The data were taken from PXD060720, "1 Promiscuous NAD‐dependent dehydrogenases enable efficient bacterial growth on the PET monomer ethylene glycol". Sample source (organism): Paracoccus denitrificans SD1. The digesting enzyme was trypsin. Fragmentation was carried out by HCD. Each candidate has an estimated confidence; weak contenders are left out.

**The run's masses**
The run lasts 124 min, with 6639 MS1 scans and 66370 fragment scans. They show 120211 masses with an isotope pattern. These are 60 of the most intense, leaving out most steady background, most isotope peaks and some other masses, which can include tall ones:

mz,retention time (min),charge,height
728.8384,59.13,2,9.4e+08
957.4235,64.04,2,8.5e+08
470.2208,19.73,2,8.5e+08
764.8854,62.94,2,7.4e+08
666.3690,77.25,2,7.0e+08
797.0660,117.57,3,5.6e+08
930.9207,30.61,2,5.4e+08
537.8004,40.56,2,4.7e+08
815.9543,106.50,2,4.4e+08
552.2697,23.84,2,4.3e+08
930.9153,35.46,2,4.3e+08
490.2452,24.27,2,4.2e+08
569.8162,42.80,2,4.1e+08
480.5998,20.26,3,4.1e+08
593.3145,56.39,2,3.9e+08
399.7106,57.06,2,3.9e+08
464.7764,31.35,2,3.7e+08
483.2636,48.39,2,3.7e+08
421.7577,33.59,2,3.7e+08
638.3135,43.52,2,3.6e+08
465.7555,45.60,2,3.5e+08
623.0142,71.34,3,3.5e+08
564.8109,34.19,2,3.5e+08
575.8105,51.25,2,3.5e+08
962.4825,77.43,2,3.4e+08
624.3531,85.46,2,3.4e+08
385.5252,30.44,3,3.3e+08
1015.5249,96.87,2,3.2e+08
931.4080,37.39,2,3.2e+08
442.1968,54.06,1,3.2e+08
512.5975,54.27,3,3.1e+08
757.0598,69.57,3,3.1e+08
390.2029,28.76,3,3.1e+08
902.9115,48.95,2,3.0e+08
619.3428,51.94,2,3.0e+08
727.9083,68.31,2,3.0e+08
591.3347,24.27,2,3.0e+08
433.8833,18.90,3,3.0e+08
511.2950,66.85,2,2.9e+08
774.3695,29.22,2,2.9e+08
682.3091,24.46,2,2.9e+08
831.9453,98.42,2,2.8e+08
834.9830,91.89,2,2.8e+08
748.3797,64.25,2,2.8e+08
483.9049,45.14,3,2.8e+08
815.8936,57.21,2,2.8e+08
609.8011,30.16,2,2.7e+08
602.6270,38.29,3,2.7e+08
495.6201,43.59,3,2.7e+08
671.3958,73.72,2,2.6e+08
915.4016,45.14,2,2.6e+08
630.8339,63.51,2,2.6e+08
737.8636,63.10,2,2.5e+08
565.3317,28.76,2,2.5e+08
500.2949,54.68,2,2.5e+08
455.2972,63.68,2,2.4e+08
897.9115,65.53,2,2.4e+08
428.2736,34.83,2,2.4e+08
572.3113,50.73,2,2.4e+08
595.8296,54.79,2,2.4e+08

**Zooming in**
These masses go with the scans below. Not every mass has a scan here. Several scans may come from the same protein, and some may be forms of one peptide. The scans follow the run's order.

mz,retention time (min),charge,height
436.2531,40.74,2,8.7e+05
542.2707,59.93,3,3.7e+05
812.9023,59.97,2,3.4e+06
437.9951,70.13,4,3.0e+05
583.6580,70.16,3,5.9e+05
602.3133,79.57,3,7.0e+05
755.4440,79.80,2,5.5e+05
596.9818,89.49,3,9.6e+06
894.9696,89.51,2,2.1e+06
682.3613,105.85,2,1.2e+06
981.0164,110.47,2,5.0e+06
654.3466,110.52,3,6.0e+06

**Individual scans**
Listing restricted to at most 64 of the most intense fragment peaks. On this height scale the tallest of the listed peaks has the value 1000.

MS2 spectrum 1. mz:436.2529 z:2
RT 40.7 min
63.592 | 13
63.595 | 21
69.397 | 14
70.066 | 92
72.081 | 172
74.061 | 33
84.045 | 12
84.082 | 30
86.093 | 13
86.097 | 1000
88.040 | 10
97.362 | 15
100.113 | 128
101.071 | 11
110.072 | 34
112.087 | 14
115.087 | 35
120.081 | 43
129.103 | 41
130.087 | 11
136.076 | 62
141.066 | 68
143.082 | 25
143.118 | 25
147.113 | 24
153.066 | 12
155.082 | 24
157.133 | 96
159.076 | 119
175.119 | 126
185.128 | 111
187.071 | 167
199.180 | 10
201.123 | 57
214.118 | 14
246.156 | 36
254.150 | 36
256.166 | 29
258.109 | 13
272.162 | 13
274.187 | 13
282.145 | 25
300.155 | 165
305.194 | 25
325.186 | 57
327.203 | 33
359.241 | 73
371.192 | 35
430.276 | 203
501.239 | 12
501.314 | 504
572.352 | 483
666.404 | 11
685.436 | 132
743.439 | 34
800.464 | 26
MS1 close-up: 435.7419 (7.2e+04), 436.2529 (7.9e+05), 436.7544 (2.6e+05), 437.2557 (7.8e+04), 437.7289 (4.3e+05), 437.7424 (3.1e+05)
ID: ADLAAALAR
Probability correct: 99%
Assignments:
86.097	imm(L/I)
88.040	imm(D)
112.087	imm(R-NH3)
115.087	int. AA-CO
143.082	int. AA
157.133	int. LA-CO
159.076	a2
175.119	y1
185.128	int. LA
187.071	b2
214.118	int. AAA
246.156	y2
256.166	int. LAA
272.162	a3
282.145	b3-H2O
300.155	b3
327.203	int. LAAA
359.241	y3
371.192	b4
430.276	y4
501.314	y5
572.352	y6
685.436	y7
800.464	y8

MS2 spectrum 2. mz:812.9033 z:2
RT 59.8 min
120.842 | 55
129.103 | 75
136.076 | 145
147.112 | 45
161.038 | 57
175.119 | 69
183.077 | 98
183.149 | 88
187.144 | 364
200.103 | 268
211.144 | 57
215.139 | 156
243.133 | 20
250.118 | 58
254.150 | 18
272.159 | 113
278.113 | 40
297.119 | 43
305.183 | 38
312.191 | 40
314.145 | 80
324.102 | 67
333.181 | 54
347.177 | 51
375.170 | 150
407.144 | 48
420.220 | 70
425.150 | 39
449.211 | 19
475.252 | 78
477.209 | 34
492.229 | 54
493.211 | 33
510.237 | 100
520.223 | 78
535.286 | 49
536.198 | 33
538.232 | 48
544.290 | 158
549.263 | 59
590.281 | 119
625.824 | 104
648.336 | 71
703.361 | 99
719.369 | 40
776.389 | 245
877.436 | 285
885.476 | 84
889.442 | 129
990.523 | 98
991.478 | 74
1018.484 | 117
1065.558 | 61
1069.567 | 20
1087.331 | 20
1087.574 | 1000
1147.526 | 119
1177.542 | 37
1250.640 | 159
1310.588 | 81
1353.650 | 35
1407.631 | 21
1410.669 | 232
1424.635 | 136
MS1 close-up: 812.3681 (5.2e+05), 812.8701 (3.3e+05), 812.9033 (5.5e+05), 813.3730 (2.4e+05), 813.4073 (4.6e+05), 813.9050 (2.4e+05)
ID: TLGCYPLTGAVESSAR
Probability correct: 90%
Assignments:
136.076	imm(Y)
161.038	int. GC
175.119	y1
183.149	int. PL-CO
187.144	a2
211.144	int. PL
215.139	b2
254.150	b3-H2O
272.159	b3
312.191	int. PLT
324.102	int. GCY
347.177	a4
375.170	b4
420.220	y4
475.252	int. YPLT
510.237	a5
520.223	b5-H2O
535.286	y11-H2O^2
538.232	b5
544.290	y11^2
549.263	y5
625.824	y12^2
648.336	y6
719.369	y7
776.389	y8
877.436	y9
990.523	y10
1069.567	y11-H2O
1087.574	y11
1250.640	y12
1353.650	y13
1410.669	y14

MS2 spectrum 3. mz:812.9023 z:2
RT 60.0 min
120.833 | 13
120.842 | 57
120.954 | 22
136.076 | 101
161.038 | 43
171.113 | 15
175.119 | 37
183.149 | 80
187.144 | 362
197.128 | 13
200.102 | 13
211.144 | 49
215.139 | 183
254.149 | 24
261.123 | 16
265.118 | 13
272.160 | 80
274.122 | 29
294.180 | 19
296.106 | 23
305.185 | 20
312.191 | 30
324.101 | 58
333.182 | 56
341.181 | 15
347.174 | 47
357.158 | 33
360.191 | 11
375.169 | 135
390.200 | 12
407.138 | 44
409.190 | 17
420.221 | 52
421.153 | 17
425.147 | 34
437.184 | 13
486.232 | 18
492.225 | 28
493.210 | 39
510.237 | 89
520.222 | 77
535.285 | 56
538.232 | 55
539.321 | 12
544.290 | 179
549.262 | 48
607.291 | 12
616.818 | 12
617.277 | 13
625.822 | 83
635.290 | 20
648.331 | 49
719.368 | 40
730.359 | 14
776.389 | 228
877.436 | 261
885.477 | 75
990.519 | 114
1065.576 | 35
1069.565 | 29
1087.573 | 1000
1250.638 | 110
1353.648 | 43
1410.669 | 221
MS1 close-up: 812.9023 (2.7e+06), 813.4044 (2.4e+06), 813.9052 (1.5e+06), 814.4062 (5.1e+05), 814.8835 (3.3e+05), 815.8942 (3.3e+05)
The same precursor as scan 2 and at about the same time. Recurring here: that scan's y9, y10, y11, y11^2, y12, y12^2, y13 and y14.
ID: TLGCYPLTGAVESSAR
Probability correct: 90%
Assignments:
136.076	imm(Y)
161.038	int. GC
171.113	int. LG
175.119	y1
183.149	int. PL-CO
187.144	a2
197.128	b2-H2O
211.144	int. PL
215.139	b2
254.149	b3-H2O
261.123	int. YP
272.160	b3
274.122	int. LGC
294.180	int. PLT-H2O
312.191	int. PLT
324.101	int. GCY
347.174	a4
357.158	b4-H2O
375.169	b4
420.221	y4
421.153	int. GCYP
437.184	int. LGCY
510.237	a5
520.222	b5-H2O
535.285	y11-H2O^2
538.232	b5
539.321	int. PLTGAV
544.290	y11^2
549.262	y5
607.291	a6
616.818	y12-H2O^2
617.277	b6-H2O
625.822	y12^2
635.290	b6
648.331	y6
719.368	y7
730.359	b7-H2O
776.389	y8
877.436	y9
990.519	y10
1069.565	y11-H2O
1087.573	y11
1250.638	y12
1353.648	y13
1410.669	y14

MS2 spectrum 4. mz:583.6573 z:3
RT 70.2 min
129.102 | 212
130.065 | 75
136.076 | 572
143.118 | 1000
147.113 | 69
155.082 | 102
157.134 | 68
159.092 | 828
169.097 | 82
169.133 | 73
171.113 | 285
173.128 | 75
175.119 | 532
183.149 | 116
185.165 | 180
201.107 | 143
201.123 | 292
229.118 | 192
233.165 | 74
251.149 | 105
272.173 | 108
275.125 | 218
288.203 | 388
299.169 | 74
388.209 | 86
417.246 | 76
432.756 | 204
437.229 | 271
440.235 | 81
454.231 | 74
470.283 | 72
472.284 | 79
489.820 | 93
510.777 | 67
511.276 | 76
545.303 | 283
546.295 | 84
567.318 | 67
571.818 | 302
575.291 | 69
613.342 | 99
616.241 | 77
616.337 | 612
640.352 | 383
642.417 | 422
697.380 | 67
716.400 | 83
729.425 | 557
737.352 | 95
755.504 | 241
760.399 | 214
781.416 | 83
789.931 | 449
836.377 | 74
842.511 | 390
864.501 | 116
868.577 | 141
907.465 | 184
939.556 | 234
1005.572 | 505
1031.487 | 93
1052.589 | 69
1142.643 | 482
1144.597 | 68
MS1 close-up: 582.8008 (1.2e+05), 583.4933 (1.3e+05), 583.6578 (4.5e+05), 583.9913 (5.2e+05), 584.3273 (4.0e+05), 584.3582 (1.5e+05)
ID: AVWLHHYLLAQELR
Probability correct: 99%
Assignments:
136.076	imm(Y)
143.118	a2
159.092	imm(W)
171.113	b2
175.119	y1
251.149	int. LH
275.125	int. HH
288.203	y2
388.209	int. LHH
417.246	y3
437.229	int. WLH
454.231	b7^2
470.283	b4
510.777	b8^2
511.276	b8^2 13C
545.303	y4
567.318	b9^2
571.818	y9^2
616.337	y5
640.352	y10^2
729.425	y6
781.416	y12-NH3^2
789.931	y12^2
842.511	y7
907.465	b7
1005.572	y8
1142.643	y9

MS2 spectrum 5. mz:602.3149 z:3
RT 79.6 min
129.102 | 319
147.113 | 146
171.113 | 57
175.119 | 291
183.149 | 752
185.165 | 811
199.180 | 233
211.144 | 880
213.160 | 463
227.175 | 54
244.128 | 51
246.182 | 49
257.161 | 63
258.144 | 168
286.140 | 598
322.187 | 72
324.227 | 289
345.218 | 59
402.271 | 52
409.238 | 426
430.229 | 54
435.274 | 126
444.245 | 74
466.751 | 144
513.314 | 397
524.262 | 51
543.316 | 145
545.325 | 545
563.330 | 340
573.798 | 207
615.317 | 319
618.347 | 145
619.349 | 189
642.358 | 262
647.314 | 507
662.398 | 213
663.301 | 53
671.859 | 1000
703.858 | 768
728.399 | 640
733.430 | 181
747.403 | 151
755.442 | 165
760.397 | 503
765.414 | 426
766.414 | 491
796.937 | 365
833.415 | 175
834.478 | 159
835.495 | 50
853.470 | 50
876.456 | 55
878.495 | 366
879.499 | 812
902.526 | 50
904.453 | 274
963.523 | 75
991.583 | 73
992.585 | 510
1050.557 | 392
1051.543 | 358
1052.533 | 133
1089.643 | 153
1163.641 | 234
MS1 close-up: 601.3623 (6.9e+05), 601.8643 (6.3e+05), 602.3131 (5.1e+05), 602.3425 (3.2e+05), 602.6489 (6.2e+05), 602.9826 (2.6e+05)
ID: DGLLIM[+15.9949]VDDERFPLR
Probability correct: 99%
Assignments:
175.119	y1
258.144	a3
286.140	b3
409.238	y6^2
466.751	y7^2
524.262	y8^2
573.798	y9^2
615.317	y10-CH4SO^2
647.314	y10^2
671.859	y11-CH4SO^2
703.858	y11^2
728.399	y12-CH4SO^2
760.397	y12^2
Probably mixed in: VLVSDKLSETAVQIFR, charge 3, m/z 602.34; its peaks: b2 213.160, y2 322.187, y3 435.274, y4 563.330, y5 662.398, y6 733.430, y7 834.478, y8 963.523, y9 1050.557, y10 1163.641

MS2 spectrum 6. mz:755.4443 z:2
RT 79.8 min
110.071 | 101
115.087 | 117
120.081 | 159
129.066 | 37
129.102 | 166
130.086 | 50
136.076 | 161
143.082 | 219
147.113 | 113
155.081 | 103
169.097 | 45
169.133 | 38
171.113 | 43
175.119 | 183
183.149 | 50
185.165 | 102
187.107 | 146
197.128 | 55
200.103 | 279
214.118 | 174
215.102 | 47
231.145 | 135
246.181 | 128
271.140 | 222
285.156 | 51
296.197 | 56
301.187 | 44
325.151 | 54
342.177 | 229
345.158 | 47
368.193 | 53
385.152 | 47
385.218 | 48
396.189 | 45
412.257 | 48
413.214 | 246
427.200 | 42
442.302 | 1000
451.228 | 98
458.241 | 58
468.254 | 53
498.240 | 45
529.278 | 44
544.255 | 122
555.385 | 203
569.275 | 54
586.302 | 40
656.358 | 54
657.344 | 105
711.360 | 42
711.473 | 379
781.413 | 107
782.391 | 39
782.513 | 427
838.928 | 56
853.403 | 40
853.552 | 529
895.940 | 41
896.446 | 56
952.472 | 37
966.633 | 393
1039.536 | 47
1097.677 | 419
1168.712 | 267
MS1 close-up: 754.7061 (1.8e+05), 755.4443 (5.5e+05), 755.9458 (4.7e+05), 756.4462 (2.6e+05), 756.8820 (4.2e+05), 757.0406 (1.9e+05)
ID: AAAQAMLAAGVLPVVK
Probability correct: 99%
Assignments:
115.087	a2
129.066	int. AG
129.102	y1-H2O
130.086	y1-NH3
143.082	b2
147.113	y1
169.133	int. PV-CO
197.128	int. PV
200.103	int. AQ
214.118	b3
246.181	y2
271.140	int. AAQ
296.197	int. PVV
325.151	b4-NH3
342.177	b4
385.218	a5
396.189	b5-NH3
413.214	b5
442.302	y4
544.255	b6
555.385	y5
657.344	b7
711.473	y7
782.391	b9-NH3
782.513	y8
853.552	y9
966.633	y10
1097.677	y11
1168.712	y12

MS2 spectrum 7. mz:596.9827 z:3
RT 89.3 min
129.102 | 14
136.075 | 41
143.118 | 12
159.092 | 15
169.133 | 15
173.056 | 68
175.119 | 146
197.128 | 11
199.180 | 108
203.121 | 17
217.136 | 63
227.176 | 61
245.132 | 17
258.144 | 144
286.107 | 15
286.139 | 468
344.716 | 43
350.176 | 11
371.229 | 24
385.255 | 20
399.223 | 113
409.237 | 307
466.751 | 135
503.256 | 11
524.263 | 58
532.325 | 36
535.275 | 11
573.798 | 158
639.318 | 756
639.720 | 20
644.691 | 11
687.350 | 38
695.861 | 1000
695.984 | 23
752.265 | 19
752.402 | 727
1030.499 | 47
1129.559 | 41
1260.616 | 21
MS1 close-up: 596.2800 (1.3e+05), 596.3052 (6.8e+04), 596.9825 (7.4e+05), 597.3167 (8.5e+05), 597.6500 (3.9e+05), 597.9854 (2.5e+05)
Compared with scan 5, the neutral mass is about 16.00 Da lighter. Recurring here: scan 5's b3, y1, y6^2, y7^2, y8^2 and y9^2. Moved by the same mass, divided by the ion's charge: scan 5's y10^2 to 639.318, y11^2 to 695.861, y12^2 to 752.402.
ID: DGLLIMVDDERFPLR
Probability correct: 99%
Assignments:
173.056	b2
175.119	y1
199.180	int. LL-CO
217.136	int. IM-CO
227.176	int. LL
245.132	int. IM
258.144	a3
286.139	b3
344.716	y5^2
371.229	a4
385.255	y3
399.223	b4
409.237	y6^2
466.751	y7^2
524.263	y8^2
532.325	y4
573.798	y9^2
639.318	y10^2
687.350	y11-NH3^2
695.861	y11^2
752.402	y12^2
1030.499	y8-NH3
1129.559	y9-NH3

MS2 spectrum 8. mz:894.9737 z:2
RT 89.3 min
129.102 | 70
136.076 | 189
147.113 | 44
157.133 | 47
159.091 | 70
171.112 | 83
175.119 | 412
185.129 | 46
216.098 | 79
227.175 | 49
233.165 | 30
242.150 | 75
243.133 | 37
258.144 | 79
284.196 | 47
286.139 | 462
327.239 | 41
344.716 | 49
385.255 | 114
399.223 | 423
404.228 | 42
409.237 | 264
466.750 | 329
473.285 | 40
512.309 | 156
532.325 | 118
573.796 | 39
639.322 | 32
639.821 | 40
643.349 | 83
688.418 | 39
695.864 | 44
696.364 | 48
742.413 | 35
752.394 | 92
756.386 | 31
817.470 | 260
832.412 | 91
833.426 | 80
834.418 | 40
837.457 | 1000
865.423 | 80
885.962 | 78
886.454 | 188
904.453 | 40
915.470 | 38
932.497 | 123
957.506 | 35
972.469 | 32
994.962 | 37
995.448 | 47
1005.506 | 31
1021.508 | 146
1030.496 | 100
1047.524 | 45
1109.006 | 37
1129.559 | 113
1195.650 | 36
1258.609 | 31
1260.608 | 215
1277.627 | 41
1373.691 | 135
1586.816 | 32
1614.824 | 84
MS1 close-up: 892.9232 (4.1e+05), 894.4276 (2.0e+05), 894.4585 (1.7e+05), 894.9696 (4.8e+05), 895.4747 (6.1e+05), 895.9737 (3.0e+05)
Same neutral mass as scan 7, in a different charge state and at about the same time. Recurring here: scan 7's y1, y3, y4, y7^2, y9^2, y10^2, y11^2 and y12^2.
ID: DGLLIMVDDERFPLR
Probability correct: 90%
Assignments:
171.112	int. GL
175.119	y1
227.175	int. LL
258.144	a3
284.196	int. GLL
286.139	b3
385.255	y3
399.223	b4
466.750	y7^2
512.309	b5
532.325	y4
573.796	y9^2
639.322	y10^2
639.821	y10^2 13C
643.349	b6
688.418	y5
695.864	y11^2
696.364	y11^2 13C
742.413	b7
752.394	y12^2
817.470	y6
837.457	y14^2
885.962	parent-H2O^2
886.454	parent-NH3^2
915.470	y7-NH3
932.497	y7
972.469	b9
1030.496	y8-NH3
1047.524	y8
1129.559	y9-NH3
1260.608	y10-NH3
1277.627	y10
1373.691	y11-NH3
1586.816	a14
1614.824	b14

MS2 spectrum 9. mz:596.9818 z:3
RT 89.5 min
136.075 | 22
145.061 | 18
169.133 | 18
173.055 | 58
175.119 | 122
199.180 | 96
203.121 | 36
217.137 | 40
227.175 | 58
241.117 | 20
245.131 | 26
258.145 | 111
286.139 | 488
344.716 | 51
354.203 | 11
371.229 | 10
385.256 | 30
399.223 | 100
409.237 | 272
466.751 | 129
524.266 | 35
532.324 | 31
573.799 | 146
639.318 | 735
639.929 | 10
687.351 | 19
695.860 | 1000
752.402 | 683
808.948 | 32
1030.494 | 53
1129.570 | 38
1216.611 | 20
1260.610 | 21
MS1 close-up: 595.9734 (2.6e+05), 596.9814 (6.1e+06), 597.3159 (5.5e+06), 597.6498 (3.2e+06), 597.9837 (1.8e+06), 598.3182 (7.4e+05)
The same precursor as scan 7 and at about the same time. The peaks in common include that scan's y5^2, y6^2, y7^2, y8^2, y9^2, y10^2, y11^2 and y12^2.
ID: DGLLIMVDDERFPLR
Probability correct: 99%
Assignments:
145.061	a2
173.055	b2
175.119	y1
199.180	int. LL-CO
217.137	int. IM-CO
227.175	int. LL
245.131	int. IM
258.145	a3
286.139	b3
344.716	y5^2
371.229	a4
385.256	y3
399.223	b4
409.237	y6^2
466.751	y7^2
524.266	y8^2
532.324	y4
573.799	y9^2
639.318	y10^2
687.351	y11-NH3^2
695.860	y11^2
752.402	y12^2
808.948	y13^2
1030.494	y8-NH3
1129.570	y9-NH3
1260.610	y10-NH3

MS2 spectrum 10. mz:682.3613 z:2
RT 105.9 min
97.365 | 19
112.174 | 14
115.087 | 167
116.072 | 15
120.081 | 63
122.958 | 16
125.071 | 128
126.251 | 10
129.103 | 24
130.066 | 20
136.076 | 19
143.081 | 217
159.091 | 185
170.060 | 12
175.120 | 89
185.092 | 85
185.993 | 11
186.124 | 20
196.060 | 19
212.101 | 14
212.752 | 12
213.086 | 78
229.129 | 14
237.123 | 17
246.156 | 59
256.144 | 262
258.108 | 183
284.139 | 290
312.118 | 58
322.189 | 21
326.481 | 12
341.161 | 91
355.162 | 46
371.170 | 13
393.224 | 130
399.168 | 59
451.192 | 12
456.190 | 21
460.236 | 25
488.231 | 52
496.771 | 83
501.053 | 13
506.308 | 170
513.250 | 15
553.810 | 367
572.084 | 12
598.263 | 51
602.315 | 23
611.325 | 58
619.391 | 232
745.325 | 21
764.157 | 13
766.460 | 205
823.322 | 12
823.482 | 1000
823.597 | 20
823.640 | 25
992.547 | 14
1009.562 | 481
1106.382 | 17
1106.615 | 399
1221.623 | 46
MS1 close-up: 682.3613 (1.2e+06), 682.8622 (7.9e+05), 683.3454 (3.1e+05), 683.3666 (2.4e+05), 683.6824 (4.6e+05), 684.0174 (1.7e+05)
ID: AADPWGFILFAR
Probability correct: 99%
Assignments:
115.087	a2
120.081	imm(F)
125.071	b2-H2O
143.081	b2
159.091	imm(W)
175.120	y1
185.092	int. DP-CO
213.086	int. DP
229.129	y2-NH3
246.156	y2
256.144	int. PW-CO
258.108	b3
284.139	int. PW
341.161	int. PWG
355.162	b4
393.224	y3
399.168	int. DPW
456.190	int. DPWG
488.231	int. PWGF
496.771	y8-NH3^2
506.308	y4
553.810	y9^2
598.263	b6
602.315	y10-H2O^2
611.325	y10^2
619.391	y5
745.325	b7
766.460	y6
823.482	y7
1009.562	y8
1106.615	y9

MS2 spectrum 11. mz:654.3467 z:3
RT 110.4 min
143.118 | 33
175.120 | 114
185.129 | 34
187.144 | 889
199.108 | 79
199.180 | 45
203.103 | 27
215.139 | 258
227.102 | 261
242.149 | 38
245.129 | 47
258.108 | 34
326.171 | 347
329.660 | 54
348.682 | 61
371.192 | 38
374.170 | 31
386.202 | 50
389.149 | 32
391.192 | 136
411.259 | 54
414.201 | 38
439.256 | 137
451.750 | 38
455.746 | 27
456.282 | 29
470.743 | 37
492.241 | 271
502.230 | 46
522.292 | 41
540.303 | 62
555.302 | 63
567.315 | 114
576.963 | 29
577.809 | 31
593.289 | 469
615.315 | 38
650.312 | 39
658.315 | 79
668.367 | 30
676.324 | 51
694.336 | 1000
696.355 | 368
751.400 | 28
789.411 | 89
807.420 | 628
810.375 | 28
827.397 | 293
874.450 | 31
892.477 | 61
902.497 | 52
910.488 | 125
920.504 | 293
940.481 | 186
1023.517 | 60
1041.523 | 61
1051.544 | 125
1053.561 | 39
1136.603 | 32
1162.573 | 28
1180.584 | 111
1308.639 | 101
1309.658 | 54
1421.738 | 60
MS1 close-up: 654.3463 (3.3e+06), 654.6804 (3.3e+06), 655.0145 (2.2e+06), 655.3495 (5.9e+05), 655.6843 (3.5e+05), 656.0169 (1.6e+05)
ID: TLPEVIQEMLLTTTSER
Probability correct: 99%
Assignments:
175.120	y1
187.144	a2
199.108	int. PE-CO
203.103	int. TT
215.139	b2
227.102	int. PE
242.149	int. IQ
245.129	int. ML
258.108	int. QE
326.171	int. PEV
371.192	int. IQE
374.170	y3-NH3
389.149	int. QEM
391.192	y3
439.256	int. LPEV
451.750	y8-H2O^2
492.241	y4
502.230	int. IQEM
522.292	b5-H2O
540.303	b5
567.315	int. PEVIQ
593.289	y5
676.324	y6-H2O
694.336	y6
696.355	int. PEVIQE
789.411	y7-H2O
807.420	y7
892.477	b8-H2O
902.497	y8-H2O
910.488	b8
920.504	y8
1023.517	b9-H2O
1041.523	b9
1051.544	y9
1136.603	b10-H2O
1162.573	y10-H2O
1180.584	y10
1308.639	y11
1421.738	y12

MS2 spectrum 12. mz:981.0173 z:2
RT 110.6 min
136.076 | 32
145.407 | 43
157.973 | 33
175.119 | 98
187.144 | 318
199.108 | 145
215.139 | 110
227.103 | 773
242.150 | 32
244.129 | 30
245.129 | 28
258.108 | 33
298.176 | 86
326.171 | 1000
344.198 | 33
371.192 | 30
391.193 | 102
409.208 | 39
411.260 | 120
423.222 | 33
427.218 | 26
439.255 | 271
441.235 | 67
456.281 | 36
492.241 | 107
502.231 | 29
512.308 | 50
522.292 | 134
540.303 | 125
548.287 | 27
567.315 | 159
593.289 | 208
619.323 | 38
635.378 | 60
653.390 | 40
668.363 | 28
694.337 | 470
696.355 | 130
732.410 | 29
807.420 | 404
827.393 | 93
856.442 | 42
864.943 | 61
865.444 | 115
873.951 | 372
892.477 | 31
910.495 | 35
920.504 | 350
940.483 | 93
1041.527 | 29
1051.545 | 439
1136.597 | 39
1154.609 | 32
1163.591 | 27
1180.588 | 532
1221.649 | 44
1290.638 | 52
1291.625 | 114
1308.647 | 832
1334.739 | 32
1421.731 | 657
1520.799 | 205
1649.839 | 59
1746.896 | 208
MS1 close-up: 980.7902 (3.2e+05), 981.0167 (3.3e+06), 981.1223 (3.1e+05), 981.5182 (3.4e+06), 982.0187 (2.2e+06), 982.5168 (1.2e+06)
Same neutral mass as scan 11, in a different charge state and at about the same time. The peaks in common include that scan's y5, y6, y7, y8, y9, y10, y11 and y12.
ID: TLPEVIQEMLLTTTSER
Probability correct: 99%
Assignments:
175.119	y1
187.144	a2
199.108	int. PE-CO
215.139	b2
227.103	int. PE
242.150	int. IQ
326.171	int. PEV
371.192	int. IQE
391.193	y3
423.222	b4-H2O
439.255	int. LPEV
441.235	b4
492.241	y4
502.231	int. IQEM
512.308	a5
522.292	b5-H2O
540.303	b5
567.315	int. PEVIQ
593.289	y5
635.378	b6-H2O
653.390	b6
694.337	y6
696.355	int. PEVIQE
807.420	y7
864.943	y15-H2O^2
865.444	y15-NH3^2
873.951	y15^2
892.477	b8-H2O
910.495	b8
920.504	y8
1041.527	b9
1051.545	y9
1136.597	b10-H2O
1154.609	b10
1180.588	y10
1290.638	y11-H2O
1291.625	y11-NH3
1308.647	y11
1421.731	y12
1520.799	y13
1649.839	y14
1746.896	y15
Probably mixed in: EAGFDGTSAYAGESYDASALMLLAMQAAK, charge 3, m/z 980.45; its peaks: b3 258.108, y5 548.287, y6 619.323, y7 732.410

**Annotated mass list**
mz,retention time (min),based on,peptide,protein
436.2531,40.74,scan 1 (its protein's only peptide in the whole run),ADLAAALAR,rnpA (rests on one peptide)
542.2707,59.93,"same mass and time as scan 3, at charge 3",TLGCYPLTGAVESSAR,cysD
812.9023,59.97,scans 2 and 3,TLGCYPLTGAVESSAR,cysD
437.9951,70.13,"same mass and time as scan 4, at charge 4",AVWLHHYLLAQELR,beta-N-acetylhexosaminidase (A1B371)
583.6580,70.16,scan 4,AVWLHHYLLAQELR,beta-N-acetylhexosaminidase (A1B371)
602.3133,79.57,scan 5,DGLLIM[+15.9949]VDDERFPLR,cysD
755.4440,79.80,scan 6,AAAQAMLAAGVLPVVK,beta-N-acetylhexosaminidase (A1B371)
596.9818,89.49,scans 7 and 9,DGLLIMVDDERFPLR,cysD
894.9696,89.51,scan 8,DGLLIMVDDERFPLR,cysD
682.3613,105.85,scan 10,AADPWGFILFAR,beta-N-acetylhexosaminidase (A1B371)
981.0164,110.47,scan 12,TLPEVIQEMLLTTTSER,cysD
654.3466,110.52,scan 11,TLPEVIQEMLLTTTSER,cysD

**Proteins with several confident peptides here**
- Scans 2, 3, 5, 7, 8, 9, 11 and 12: 3 peptides of Sulfate adenylyltransferase subunit 2 (cysD, A1BAB5). These scans cover residues 229-243 and 257-289 of its 311 residues.
- Scans 4, 6 and 10: 3 peptides of beta-N-acetylhexosaminidase (Pden_1868, A1B371). These scans cover residues 25-36, 94-107 and 148-163 of its 328 residues.